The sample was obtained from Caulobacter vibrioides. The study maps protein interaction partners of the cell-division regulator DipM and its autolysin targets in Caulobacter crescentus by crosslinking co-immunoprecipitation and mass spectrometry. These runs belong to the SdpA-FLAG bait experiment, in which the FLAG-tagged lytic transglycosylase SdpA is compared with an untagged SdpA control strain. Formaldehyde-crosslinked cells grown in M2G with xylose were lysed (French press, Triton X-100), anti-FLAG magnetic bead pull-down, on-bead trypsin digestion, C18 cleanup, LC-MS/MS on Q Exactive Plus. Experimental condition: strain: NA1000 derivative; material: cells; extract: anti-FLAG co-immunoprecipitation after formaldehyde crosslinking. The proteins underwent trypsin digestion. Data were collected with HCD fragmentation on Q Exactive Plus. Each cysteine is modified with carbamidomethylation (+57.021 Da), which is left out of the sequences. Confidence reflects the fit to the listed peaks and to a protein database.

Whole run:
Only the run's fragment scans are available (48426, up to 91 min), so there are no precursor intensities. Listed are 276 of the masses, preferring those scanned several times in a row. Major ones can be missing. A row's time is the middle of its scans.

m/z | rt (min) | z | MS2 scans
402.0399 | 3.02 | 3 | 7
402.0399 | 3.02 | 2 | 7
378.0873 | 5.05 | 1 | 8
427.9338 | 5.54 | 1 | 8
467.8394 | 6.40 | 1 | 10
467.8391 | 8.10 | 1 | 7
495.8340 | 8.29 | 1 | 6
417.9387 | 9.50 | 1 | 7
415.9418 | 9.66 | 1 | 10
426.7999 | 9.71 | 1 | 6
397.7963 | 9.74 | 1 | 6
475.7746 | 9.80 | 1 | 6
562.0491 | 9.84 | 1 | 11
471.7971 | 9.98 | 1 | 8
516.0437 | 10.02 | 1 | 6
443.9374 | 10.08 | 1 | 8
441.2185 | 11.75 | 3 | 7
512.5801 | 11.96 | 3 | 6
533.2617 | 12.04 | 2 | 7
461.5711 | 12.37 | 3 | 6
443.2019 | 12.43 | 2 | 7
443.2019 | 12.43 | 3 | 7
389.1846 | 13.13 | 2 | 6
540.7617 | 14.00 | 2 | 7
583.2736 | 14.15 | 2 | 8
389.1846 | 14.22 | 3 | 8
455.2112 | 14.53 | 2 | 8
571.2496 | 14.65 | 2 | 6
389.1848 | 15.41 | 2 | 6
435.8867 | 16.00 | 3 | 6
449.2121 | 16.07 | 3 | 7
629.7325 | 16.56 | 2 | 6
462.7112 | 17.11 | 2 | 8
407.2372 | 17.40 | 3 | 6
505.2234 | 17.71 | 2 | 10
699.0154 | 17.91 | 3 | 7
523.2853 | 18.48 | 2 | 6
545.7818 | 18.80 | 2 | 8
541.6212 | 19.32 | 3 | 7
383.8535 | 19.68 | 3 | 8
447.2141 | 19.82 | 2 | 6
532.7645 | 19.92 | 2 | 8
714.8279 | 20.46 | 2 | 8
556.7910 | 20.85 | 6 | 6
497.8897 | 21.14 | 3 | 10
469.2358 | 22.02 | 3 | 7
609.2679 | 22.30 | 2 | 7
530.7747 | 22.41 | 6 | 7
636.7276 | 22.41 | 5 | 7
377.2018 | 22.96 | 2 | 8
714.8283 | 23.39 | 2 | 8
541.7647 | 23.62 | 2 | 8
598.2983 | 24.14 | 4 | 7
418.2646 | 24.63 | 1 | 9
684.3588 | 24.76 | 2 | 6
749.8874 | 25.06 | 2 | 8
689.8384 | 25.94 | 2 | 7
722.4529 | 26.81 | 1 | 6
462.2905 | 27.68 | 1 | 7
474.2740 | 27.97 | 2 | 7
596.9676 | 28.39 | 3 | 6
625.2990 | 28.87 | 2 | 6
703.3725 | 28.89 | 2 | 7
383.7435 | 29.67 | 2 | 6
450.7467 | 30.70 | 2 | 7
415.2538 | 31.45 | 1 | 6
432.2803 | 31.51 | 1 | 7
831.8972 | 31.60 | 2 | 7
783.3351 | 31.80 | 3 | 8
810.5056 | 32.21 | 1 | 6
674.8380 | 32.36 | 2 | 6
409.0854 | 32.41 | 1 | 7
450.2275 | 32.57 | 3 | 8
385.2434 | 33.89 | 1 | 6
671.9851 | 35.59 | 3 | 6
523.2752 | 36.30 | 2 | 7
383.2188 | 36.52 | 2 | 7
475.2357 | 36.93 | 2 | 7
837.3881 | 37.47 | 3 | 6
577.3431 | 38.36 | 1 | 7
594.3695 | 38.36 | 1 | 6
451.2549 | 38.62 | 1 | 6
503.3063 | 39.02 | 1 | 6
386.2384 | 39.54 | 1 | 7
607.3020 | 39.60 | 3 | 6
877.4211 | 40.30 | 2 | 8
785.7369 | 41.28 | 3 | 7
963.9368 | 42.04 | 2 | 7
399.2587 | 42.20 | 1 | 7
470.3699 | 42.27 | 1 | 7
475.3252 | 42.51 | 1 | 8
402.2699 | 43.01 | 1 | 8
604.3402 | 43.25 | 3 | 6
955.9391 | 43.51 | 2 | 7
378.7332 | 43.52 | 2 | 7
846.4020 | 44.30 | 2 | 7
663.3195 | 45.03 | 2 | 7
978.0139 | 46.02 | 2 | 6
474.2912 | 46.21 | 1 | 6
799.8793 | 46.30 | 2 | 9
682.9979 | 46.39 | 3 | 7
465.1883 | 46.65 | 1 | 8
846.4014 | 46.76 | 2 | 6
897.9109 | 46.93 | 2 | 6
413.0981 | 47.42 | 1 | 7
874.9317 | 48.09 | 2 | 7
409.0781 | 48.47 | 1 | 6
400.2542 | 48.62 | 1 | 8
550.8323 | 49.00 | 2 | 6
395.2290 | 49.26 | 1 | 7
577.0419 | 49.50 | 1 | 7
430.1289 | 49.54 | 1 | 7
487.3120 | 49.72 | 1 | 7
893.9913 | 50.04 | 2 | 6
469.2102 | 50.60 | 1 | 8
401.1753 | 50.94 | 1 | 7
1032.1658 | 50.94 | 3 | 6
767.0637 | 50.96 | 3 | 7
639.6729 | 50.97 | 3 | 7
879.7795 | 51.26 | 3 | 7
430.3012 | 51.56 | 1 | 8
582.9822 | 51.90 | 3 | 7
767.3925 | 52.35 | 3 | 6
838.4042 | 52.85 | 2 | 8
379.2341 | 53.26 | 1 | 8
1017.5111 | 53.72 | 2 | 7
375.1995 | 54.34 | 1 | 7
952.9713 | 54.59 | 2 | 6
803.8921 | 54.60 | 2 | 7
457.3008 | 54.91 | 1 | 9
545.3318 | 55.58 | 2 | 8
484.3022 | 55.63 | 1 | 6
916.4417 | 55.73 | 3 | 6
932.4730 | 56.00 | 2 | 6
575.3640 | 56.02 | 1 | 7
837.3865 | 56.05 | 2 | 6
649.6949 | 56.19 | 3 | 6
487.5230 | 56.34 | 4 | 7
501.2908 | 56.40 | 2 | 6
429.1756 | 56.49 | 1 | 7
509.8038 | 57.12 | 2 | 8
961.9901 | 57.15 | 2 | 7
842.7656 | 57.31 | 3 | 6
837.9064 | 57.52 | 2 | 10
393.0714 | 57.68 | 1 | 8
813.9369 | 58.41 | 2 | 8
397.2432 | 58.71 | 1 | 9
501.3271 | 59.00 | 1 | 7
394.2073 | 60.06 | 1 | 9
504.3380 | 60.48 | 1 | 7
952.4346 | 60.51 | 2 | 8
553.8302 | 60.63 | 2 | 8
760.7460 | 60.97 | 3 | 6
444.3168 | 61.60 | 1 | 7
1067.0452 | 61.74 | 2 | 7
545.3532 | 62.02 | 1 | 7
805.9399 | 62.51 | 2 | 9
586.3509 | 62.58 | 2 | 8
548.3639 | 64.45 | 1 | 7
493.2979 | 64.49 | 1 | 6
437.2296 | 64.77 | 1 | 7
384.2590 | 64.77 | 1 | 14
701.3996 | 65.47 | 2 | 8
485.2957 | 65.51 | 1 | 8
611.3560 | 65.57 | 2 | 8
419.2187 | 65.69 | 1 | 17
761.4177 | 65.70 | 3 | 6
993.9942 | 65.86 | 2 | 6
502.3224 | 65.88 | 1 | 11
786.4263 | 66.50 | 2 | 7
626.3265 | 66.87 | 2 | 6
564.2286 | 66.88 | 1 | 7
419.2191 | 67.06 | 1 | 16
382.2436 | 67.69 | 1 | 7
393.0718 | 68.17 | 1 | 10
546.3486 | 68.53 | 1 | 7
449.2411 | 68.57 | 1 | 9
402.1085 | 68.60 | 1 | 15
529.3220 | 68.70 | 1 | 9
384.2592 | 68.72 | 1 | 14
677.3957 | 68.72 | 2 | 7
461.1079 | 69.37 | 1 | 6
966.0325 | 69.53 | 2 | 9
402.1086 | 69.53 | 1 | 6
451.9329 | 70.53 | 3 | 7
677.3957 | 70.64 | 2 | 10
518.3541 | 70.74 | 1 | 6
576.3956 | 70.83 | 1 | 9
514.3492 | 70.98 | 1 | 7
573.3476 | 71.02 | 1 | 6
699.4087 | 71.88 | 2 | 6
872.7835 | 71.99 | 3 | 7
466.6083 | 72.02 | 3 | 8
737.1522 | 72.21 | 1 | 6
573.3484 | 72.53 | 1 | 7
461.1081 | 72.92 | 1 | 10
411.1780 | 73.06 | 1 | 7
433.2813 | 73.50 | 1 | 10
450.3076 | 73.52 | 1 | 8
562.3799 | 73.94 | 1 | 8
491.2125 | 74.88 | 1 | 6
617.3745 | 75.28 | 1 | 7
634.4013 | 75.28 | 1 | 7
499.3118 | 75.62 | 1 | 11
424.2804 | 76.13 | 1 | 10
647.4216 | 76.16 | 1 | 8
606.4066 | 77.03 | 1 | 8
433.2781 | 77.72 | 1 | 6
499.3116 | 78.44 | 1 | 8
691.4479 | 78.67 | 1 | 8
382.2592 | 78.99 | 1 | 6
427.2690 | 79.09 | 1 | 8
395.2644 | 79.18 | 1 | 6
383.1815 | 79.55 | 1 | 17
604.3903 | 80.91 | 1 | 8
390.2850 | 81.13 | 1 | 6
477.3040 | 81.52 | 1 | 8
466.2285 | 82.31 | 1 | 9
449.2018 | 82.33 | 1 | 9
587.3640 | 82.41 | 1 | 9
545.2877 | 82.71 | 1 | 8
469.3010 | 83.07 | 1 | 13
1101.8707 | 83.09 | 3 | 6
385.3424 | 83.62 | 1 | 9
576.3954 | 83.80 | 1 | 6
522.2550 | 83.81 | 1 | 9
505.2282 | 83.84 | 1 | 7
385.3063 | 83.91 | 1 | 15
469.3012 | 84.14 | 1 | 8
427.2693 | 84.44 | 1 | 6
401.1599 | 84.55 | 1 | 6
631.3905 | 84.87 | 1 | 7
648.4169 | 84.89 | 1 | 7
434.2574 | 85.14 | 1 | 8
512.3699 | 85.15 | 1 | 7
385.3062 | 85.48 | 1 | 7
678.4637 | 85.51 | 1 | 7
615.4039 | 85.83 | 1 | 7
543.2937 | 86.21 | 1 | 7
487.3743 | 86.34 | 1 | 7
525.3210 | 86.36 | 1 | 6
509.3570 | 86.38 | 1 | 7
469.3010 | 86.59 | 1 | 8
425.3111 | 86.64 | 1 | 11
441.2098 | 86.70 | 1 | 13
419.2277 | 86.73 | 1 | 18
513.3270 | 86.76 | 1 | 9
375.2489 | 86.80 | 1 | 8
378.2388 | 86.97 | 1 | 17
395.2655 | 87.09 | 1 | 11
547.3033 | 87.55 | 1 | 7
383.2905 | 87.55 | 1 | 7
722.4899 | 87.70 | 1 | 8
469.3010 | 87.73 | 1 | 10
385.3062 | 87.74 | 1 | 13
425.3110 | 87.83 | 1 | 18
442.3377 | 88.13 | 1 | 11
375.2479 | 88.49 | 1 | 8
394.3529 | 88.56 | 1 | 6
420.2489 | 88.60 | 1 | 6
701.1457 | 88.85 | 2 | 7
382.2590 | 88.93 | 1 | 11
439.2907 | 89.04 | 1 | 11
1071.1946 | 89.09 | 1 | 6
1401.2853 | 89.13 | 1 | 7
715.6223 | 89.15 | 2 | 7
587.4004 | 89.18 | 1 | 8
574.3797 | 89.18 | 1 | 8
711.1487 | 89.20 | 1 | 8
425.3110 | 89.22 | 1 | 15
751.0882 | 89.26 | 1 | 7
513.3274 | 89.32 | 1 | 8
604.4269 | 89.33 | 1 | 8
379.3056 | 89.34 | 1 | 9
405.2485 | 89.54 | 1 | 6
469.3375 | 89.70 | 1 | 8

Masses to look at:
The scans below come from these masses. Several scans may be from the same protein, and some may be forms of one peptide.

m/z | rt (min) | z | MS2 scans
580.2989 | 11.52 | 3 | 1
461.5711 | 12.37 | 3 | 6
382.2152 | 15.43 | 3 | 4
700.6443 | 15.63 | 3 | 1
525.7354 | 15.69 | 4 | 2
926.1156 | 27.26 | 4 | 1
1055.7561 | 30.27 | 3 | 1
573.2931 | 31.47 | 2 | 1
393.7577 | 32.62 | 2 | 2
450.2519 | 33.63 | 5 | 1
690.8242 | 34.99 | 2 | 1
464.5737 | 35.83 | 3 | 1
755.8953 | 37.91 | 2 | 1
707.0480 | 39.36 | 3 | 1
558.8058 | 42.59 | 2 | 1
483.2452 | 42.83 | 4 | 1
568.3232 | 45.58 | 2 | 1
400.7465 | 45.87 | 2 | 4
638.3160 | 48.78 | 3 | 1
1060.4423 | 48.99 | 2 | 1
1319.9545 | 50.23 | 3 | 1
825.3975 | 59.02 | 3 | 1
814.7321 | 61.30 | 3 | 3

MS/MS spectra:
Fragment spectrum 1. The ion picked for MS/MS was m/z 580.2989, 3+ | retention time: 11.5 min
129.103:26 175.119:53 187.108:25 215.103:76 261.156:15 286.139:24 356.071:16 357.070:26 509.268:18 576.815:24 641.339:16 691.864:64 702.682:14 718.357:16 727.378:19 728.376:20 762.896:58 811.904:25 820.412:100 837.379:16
Match: VDAATEAAPRPERAER
Est. probability: 0.99
Next best: nothing close
Fragment annotation:
175.12: y1
187.11: a2
215.10: b2
286.14: b3
576.82: y10++
641.34: y11++
691.86: y12++
727.38: y13++
762.90: y14++
811.90: y15-NH3++
820.41: y15++

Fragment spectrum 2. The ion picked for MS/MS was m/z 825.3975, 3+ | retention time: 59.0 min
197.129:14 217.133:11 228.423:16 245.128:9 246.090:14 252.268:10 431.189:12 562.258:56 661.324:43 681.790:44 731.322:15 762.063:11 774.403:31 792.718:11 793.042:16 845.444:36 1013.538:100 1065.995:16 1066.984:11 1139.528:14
Match: VPFGENVFTW[+31.9898]HDPAALVGGGESR
Est. probability: 0.35
Next best: other (0.65)
Fragment annotation:
197.13: b2
245.13: y2-NH3
431.19: y4-NH3
562.26: y6
661.32: y7
731.32: b12++
774.40: y8
845.44: y9
1013.54: y11
1066.00: y20++
1139.53: y21++

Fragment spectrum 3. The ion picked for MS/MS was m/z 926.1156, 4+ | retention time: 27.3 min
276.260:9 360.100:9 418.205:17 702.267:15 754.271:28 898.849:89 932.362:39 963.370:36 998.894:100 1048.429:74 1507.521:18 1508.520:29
Match: DERDGETESEDEDVVAEGADEDRGEFGDDDEGGR
Est. probability: 0.60
Next best: other (0.40)
Fragment annotation:
418.21: y4
702.27: b6
754.27: b13++
898.85: y17++
932.36: b8
963.37: y18++
998.89: y19++
1048.43: y20++
1507.52: b13
1508.52: b13 isotope

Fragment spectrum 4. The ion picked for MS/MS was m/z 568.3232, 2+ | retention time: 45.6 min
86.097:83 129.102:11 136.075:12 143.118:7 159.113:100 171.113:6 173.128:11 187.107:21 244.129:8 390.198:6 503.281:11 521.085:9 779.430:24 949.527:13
Match: SVGLYILNEK
Est. probability: 0.99
Next best: nothing close
Fragment annotation:
86.10: Imm-L/I
129.10: y1-H2O
136.08: Imm-Y
143.12: GL-CO internal
159.11: a2
171.11: GL internal
187.11: b2
244.13: b3
390.20: y3
503.28: y4
779.43: y6
949.53: y8

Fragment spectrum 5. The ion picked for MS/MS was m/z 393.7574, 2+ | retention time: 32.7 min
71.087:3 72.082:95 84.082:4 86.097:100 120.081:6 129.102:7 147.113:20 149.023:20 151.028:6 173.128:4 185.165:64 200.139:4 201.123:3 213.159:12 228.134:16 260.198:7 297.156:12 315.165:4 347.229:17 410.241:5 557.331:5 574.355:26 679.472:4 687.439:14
Match: VLKDALK
Est. probability: 0.65
Next best: other (0.35)
Fragment annotation:
72.08: Imm-V
84.08: Imm-K-NH3
86.10: Imm-L/I
129.10: y1-H2O
147.11: y1
185.17: a2
213.16: b2
260.20: y2
315.17: KDA internal
557.33: y5-NH3
574.36: y5
687.44: y6

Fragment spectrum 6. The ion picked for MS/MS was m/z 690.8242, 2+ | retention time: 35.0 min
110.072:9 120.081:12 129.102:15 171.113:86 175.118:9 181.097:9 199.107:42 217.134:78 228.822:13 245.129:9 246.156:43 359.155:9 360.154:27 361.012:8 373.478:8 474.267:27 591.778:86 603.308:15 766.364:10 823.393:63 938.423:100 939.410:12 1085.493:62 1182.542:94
Match: PTPFDGYEVEAR
Est. probability: 0.99
Next best: nothing close
Fragment annotation:
120.08: Imm-F
171.11: a2
175.12: y1
181.10: b2-H2O
199.11: b2
217.13: PF-CO internal
245.13: PF internal
246.16: y2
360.15: PFD internal
474.27: y4
591.78: y10++
603.31: y5
766.36: y6
823.39: y7
938.42: y8
1085.49: y9
1182.54: y10

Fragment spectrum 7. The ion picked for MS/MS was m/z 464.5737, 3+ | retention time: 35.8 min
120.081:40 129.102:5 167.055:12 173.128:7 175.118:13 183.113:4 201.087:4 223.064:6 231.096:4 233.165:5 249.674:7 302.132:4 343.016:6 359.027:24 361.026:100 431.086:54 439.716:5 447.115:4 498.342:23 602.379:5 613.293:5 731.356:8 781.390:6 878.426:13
Match: VTEALFGGASFHR
Est. probability: 0.90
Next best: nothing close
Fragment annotation:
120.08: Imm-F
173.13: a2
175.12: y1
183.11: b2-H2O
302.13: TEA internal
439.72: y8++
731.36: y7
878.43: y8

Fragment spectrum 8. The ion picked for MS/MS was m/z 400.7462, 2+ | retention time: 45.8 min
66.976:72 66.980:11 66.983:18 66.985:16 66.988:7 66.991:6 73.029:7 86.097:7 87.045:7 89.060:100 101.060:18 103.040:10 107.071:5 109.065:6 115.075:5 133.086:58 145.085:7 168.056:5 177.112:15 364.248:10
Match: unassigned

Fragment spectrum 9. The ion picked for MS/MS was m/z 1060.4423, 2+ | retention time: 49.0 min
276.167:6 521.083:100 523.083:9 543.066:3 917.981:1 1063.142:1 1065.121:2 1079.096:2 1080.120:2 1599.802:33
Match: unknown

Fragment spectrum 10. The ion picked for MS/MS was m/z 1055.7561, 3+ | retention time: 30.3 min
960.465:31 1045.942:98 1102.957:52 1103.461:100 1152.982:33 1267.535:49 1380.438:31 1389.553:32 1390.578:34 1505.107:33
Match: ASGGDDEDDVNGGDRAVDDDDDDVEEELAR
Est. probability: 0.60
Next best: other (0.40)
Fragment annotation:
960.47: y8
1045.94: y19++
1102.96: y20++
1103.46: y20++ isotope
1267.54: y23++
1389.55: y25++

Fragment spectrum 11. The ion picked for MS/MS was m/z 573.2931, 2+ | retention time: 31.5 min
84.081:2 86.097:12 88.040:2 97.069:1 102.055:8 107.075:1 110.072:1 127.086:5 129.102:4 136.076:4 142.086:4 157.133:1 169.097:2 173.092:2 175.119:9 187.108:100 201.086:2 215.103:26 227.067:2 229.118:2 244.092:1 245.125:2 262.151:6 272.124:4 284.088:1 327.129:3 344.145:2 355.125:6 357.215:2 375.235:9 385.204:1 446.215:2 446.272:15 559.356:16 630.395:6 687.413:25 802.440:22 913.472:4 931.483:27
Match: DVEDGALALSR
Est. probability: 0.99
Next best: nothing close
Fragment annotation:
86.10: Imm-L/I
88.04: a1
102.06: Imm-E
175.12: y1
187.11: a2
215.10: b2
229.12: VE internal
244.09: DGA internal
245.13: y2-NH3
262.15: y2
344.15: b3
375.24: y3
446.27: y4
559.36: y5
630.40: y6
687.41: y7
802.44: y8
913.47: y9-H2O
931.48: y9

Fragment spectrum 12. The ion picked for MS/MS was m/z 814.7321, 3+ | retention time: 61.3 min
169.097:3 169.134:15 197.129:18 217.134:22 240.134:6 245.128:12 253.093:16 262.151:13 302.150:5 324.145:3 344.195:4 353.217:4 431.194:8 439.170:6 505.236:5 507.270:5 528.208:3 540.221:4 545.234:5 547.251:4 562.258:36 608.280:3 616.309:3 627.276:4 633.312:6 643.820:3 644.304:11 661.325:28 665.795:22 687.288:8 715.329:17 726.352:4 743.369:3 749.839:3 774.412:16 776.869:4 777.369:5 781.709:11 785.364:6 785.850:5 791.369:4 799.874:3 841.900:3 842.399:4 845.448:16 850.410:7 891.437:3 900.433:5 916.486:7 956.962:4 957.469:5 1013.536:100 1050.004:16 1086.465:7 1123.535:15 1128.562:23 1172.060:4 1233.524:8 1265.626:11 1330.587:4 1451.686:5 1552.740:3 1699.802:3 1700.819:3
Match: VPFGENVFTWHDPAALVGGGESR
Est. probability: 0.99
Next best: nothing close
Fragment annotation:
169.10: PA internal
169.13: a2
197.13: b2
240.13: PAA internal
245.13: y2-NH3
253.09: HD internal
262.15: y2
302.15: PFG internal
324.15: WH internal
344.20: b3
353.22: PAAL internal
431.19: y4-NH3
439.17: WHD internal
505.24: y5
507.27: y11++
540.22: TWHD internal
545.23: y6-NH3
562.26: y6
616.31: a6
627.28: b6-NH3
633.31: y13++
644.30: b6
661.33: y7
715.33: b12++
726.35: y14++
743.37: b7
774.41: y8
776.87: y15++
777.37: y15++ isotope
781.71: y22+++
841.90: y16-NH3++
842.40: y16-NH3++ isotope
845.45: y9
850.41: y16++
891.44: b16++
916.49: y10
956.96: y18++
957.47: y18++ isotope
1013.54: y11
1050.00: y20++
1123.54: y21++
1128.56: y12
1172.06: y22++
1265.63: y13
1451.69: y14
1552.74: y15
1699.80: y16
1700.82: y16 isotope

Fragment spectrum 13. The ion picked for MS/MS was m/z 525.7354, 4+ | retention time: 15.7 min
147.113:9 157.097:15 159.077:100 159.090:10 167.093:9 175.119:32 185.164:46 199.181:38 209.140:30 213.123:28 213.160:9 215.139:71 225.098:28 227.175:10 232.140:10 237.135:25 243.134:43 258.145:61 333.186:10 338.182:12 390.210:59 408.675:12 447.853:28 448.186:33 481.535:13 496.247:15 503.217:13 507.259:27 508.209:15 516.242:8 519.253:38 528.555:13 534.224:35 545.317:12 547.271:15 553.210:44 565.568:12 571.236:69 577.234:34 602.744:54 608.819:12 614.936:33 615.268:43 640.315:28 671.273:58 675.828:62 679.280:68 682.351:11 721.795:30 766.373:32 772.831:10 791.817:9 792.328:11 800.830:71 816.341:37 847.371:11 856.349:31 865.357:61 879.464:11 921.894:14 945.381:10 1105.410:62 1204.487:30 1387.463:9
Match: TGVLEGTTHVCEHCEGTGR
Est. probability: 0.99
Next best: nothing close
Fragment annotation:
157.10: GV internal
159.08: b2
175.12: y1
185.16: VL-CO internal
209.14: HV-CO internal
213.16: VL internal
215.14: LE-CO internal
232.14: y2
237.14: HV internal
243.13: LE internal
258.15: b3
333.19: y3
338.18: THV internal
390.21: y4
408.68: y7++
447.85: y11+++
448.19: y11+++ isotope
481.54: y12+++
519.25: y5
534.22: y14+++
553.21: y9++
577.23: y15+++
602.74: y10++
614.94: y16+++
615.27: y16+++ isotope
671.27: y11++
679.28: y6
721.80: y12++
791.82: y14-H2O++
792.33: y14-NH3++
800.83: y14++
816.34: y7
856.35: y15-H2O++
865.36: y15++
921.89: y16++
945.38: y8
1105.41: y9
1204.49: y10

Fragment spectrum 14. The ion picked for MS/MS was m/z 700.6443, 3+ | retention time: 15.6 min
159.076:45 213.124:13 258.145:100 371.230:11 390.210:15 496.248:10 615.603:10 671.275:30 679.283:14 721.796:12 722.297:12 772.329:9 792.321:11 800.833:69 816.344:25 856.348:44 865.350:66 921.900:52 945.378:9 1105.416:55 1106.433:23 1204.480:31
Same neutral mass as scan 13, in a different charge state and at about the same time. Recurring here: scan 13's y8, y9, y10, y11++, y12++, y14++, y15++ and y16++.
Match: TGVLEGTTHVCEHCEGTGR
Est. probability: 0.99
Next best: nothing close
Fragment annotation:
159.08: b2
258.15: b3
371.23: b4
390.21: y4
671.28: y11++
679.28: y6
721.80: y12++
722.30: y12++ isotope
772.33: y13++
792.32: y14-NH3++
800.83: y14++
816.34: y7
856.35: y15-H2O++
865.35: y15++
921.90: y16++
945.38: y8
1105.42: y9
1204.48: y10

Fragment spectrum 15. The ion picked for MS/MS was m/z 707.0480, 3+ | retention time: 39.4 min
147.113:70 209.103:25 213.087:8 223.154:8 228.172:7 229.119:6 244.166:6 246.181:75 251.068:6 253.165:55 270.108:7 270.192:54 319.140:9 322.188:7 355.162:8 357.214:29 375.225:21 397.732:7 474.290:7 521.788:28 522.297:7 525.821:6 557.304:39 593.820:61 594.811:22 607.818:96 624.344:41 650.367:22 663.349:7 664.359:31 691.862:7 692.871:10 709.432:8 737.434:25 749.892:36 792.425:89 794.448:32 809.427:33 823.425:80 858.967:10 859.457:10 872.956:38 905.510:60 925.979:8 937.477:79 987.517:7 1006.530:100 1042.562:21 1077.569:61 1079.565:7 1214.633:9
Match: LRPGAEIGPDAHIGNFVEVK
Est. probability: 0.99
Next best: nothing close
Fragment annotation:
147.11: y1
209.10: AH internal
213.09: PD internal
228.17: y2-H2O
229.12: VE internal
246.18: y2
253.17: b2-NH3
270.11: GPD internal
270.19: b2
319.14: GNF internal
322.19: AHI internal
355.16: PGAE internal
357.21: y3-H2O
375.23: y3
397.73: b8++
474.29: y4
521.79: y9++
557.30: y10++
607.82: b12++
624.34: b6
663.35: y12++
664.36: b13++
691.86: y13++
692.87: b14++
709.43: a7
737.43: b7
749.89: b15++
792.43: y7
794.45: b8
823.43: b16++
872.96: b17++
905.51: y8
937.48: b18++
1006.53: b10
1042.56: y9
1077.57: b11
1214.63: b12

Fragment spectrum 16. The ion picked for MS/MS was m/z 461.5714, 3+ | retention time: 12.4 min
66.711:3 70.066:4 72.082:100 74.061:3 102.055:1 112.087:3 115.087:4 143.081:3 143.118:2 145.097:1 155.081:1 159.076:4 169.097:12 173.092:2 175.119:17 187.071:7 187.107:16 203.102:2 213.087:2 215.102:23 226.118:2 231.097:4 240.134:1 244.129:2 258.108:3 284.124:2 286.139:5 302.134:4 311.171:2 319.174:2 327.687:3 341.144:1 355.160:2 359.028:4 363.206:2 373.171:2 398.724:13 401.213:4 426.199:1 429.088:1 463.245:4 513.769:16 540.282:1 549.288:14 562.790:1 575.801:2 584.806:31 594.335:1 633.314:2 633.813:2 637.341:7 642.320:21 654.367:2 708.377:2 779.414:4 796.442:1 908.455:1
Compared with scan 1, this peptide measures about 356.18 Da lighter. Recurring here: that scan's b2, b3 and y1. Shifted by that mass, divided by the ion's charge: that scan's y10++ to 398.72 (y7++ here), y11++ to 463.25 (y8++ here), y12++ to 513.77 (y9++ here), y13++ to 549.29 (y10++ here), y14++ to 584.81 (y11++ here).
Match: VDAATEAAPRPER
Est. probability: 0.99
Next best: nothing close
Fragment annotation:
70.07: Imm-P
72.08: Imm-V
74.06: Imm-T
102.06: Imm-E
112.09: Imm-R-NH3
115.09: AA-CO internal
143.08: AA internal
145.10: AT-CO internal
155.08: AT-H2O internal
159.08: DA-CO internal
169.10: AP internal
173.09: AT internal
175.12: y1
187.07: DA internal
187.11: a2
203.10: TE-CO internal
213.09: TE-H2O internal
215.10: b2
226.12: AAT-H2O internal
231.10: TE internal
240.13: AAP internal
244.13: AAT internal
258.11: DAA internal
284.12: ATE-H2O internal
286.14: b3
302.13: ATE internal
319.17: y5-NH3++
327.69: y5++
363.21: y6++
373.17: AATE internal
398.72: y7++
401.21: y3
463.25: y8++
513.77: y9++
540.28: b11++
549.29: y10++
575.80: y11-H2O++
584.81: y11++
633.31: y12-H2O++
633.81: y12-H2O++ isotope
637.34: y5-NH3
642.32: y12++
654.37: y5
708.38: y6-NH3
779.41: y7-NH3
796.44: y7
908.46: y8-NH3

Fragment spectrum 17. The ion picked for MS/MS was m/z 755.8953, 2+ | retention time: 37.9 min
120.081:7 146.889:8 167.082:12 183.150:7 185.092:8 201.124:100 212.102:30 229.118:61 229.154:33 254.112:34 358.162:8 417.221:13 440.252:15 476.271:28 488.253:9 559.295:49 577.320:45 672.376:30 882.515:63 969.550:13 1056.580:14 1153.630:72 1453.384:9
Match: DLEPSSPIIAAGAGGR
Est. probability: 0.99
Next best: nothing close
Fragment annotation:
167.08: PS-H2O internal
185.09: PS internal
201.12: a2
229.12: b2
358.16: b3
417.22: y5
476.27: y11-H2O++
488.25: y6
559.30: y7
577.32: y13++
672.38: y8
882.52: y10
969.55: y11
1056.58: y12
1153.63: y13

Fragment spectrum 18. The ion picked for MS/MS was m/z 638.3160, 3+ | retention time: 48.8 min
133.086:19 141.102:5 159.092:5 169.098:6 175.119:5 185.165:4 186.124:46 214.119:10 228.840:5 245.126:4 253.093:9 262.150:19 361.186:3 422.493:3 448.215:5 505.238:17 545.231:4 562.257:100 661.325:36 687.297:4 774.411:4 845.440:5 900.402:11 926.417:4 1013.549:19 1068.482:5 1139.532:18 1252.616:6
Compared with scan 12, this peptide measures about 529.25 Da lighter. Shared peaks include that scan's y2, y5, y6, y7, y8, y9 and y11. Moved by the same mass: scan 12's b7 to 214.12 (b2 here).
Match: NVFTWHDPAALVGGGESR
Est. probability: 0.99
Next best: nothing close
Fragment annotation:
141.10: PA-CO internal
159.09: Imm-W
169.10: PA internal
175.12: y1
186.12: a2
214.12: b2
245.13: y2-NH3
253.09: HD internal
262.15: y2
361.19: b3
448.22: y4
505.24: y5
545.23: y6-NH3
562.26: y6
661.33: y7
774.41: y8
845.44: y9
900.40: b7
1013.55: y11
1068.48: b9
1139.53: b10
1252.62: b11

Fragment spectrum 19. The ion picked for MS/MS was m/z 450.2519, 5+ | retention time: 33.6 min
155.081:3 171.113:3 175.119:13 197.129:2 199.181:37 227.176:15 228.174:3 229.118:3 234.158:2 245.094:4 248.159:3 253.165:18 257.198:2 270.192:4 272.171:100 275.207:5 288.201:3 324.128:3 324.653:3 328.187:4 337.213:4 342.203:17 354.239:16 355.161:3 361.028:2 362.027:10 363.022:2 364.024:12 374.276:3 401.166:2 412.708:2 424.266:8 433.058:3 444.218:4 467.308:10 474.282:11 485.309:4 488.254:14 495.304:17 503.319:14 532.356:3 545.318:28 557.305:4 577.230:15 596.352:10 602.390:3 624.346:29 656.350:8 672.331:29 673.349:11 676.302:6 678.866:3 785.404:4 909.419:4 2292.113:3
Relative to scan 15, this peptide measures about 128.10 Da heavier. Recurring here: scan 15's b2 and b6. Moved by the same mass: that scan's y1 to 275.21 (y2 here), y2 to 374.28 (y3 here), y3 to 503.32 (y4 here), y4 to 602.39 (y5 here).
Match: LRPGAEIGPDAHIGNFVEVKK
Est. probability: 0.90
Next best: nothing close
Fragment annotation:
175.12: b3-H2O++
253.17: b2-NH3
257.20: y2-H2O
270.19: b2
275.21: y2
324.13: DAH internal
328.19: VEV internal
355.16: PGAE internal
374.28: y3
424.27: b4
467.31: a5
485.31: y4-H2O
495.30: b5
503.32: y4
596.35: a6
602.39: y5
624.35: b6
678.87: y12++
Further peaks fit a co-eluting peptide: LLDLGDPR/2 at m/z 449.75, with b2 227.18, y2 272.17, b3 342.20, y4 444.22, y5 557.31, y6 672.33

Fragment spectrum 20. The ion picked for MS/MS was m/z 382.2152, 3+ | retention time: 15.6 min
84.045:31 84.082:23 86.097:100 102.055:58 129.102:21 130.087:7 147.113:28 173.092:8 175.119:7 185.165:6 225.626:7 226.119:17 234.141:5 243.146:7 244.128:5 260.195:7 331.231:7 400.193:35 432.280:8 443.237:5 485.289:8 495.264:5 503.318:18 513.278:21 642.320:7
Match: ERNIEATALK
Est. probability: 0.99
Next best: nothing close
Fragment annotation:
84.05: Imm-E-H2O
84.08: Imm-K-NH3
86.10: Imm-L/I
102.06: a1
129.10: y1-H2O
130.09: y1-NH3
147.11: y1
173.09: AT internal
226.12: ATA-H2O internal
244.13: ATA internal
260.20: y2
331.23: y3
400.19: b3
432.28: y4
495.26: b4-H2O
503.32: y5
513.28: b4
642.32: b5

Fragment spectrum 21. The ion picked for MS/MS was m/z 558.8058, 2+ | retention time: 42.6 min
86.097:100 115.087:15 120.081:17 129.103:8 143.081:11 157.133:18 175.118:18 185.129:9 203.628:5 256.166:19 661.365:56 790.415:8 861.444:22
Match: AALAEPEFLR
Est. probability: 0.99
Next best: nothing close
Fragment annotation:
86.10: Imm-L/I
115.09: a2
120.08: Imm-F
143.08: b2
157.13: AL-CO internal
175.12: y1
185.13: AL internal
256.17: b3
661.37: y5
790.42: y6
861.44: y7

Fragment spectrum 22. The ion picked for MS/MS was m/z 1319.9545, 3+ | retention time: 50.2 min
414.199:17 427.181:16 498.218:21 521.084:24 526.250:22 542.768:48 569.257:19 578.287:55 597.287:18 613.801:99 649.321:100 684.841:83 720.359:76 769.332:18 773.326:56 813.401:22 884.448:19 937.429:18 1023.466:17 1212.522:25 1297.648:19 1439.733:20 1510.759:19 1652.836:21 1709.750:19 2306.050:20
Match: no peptide assigned

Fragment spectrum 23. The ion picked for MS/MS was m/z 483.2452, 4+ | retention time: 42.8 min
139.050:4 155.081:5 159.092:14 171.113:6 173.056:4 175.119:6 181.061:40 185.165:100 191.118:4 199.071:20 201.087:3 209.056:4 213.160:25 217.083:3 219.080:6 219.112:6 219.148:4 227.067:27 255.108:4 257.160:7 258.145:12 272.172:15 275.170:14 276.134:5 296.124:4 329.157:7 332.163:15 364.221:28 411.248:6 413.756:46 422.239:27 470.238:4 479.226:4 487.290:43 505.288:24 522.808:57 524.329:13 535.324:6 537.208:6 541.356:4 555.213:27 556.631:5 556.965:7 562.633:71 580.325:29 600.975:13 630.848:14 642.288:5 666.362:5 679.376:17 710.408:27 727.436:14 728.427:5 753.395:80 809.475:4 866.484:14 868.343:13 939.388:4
Match: EDGDRPTDAFVWIRPR
Est. probability: 0.99
Next best: nothing close
Fragment annotation:
159.09: Imm-W
173.06: DG internal
175.12: y1
191.12: AF-CO internal
217.08: a2
219.11: AF internal
227.07: b2-H2O
272.17: y2
329.16: GDR internal
364.22: y5++
411.25: y3-NH3
413.76: y6++
470.24: DRPT internal
487.29: y7++
505.29: y12+++
522.81: y8++
524.33: y4-NH3
541.36: y4
555.21: b5-H2O
562.63: y14+++
580.33: y9++
600.98: y15+++
630.85: y10++
679.38: y11++
710.41: y5-NH3
727.44: y5
809.48: y6-NH3
868.34: b8-H2O
939.39: b9-H2O

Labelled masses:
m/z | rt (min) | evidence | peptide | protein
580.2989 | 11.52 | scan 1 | VDAATEAAPRPERAER | rne
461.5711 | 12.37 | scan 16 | VDAATEAAPRPER | rne
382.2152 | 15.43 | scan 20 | ERNIEATALK | rne
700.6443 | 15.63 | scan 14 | TGVLEGTTHVCEHCEGTGR | rne
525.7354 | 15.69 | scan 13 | TGVLEGTTHVCEHCEGTGR | rne
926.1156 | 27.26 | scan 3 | DERDGETESEDEDVVAEGADEDRGEFGDDDEGGR (uncertain) | rne, if the peptide is right
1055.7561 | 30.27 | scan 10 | ASGGDDEDDVNGGDRAVDDDDDDVEEELAR (uncertain) | rne, if the peptide is right
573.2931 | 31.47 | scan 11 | DVEDGALALSR | glmU
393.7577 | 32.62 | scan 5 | VLKDALK (uncertain) | rne, if the peptide is right
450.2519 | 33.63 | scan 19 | LRPGAEIGPDAHIGNFVEVKK | glmU
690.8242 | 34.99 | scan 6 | PTPFDGYEVEAR | PDZ domain family protein (A0A0H3C2W3)
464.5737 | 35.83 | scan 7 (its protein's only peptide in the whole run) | VTEALFGGASFHR | Acyl-CoA dehydrogenase, short-chain specific (A0A0H3C889) (rests on one peptide)
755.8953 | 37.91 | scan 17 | DLEPSSPIIAAGAGGR | PDZ domain family protein (A0A0H3C2W3)
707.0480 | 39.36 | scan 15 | LRPGAEIGPDAHIGNFVEVK | glmU
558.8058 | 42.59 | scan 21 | AALAEPEFLR | Transglutaminase-like enzyme (A0A0H3C8M8)
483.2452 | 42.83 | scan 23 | EDGDRPTDAFVWIRPR | rne
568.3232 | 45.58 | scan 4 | SVGLYILNEK | rne
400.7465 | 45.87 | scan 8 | unlabelled | -
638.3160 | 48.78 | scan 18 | NVFTWHDPAALVGGGESR | rne
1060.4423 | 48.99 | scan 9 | unlabelled | -
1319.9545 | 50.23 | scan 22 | unlabelled | -
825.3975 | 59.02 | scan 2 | VPFGENVFTW[+31.9898]HDPAALVGGGESR (only a guess) | rne, if the peptide is right
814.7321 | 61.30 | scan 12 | VPFGENVFTWHDPAALVGGGESR | rne

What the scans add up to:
- Scans 1, 4, 12, 13, 14, 16, 18, 20 and 23: 8 peptides of Ribonuclease E (rne, A0A0H3CAR6). These scans cover residues 369-378, 451-469, 502-511, 676-714 and 722-737 of its 898 residues. Scans 2, 3, 5 and 10 may belong here too.
- Scans 6 and 17: 2 peptides of PDZ domain family protein (CCNA_00150, A0A0H3C2W3). These scans cover residues 2-13 and 123-138 of its 325 residues.
- Scans 11, 15 and 19: 3 peptides of Bifunctional protein GlmU (glmU, B8GYT1). These scans cover residues 325-345 and 423-433 of its 462 residues.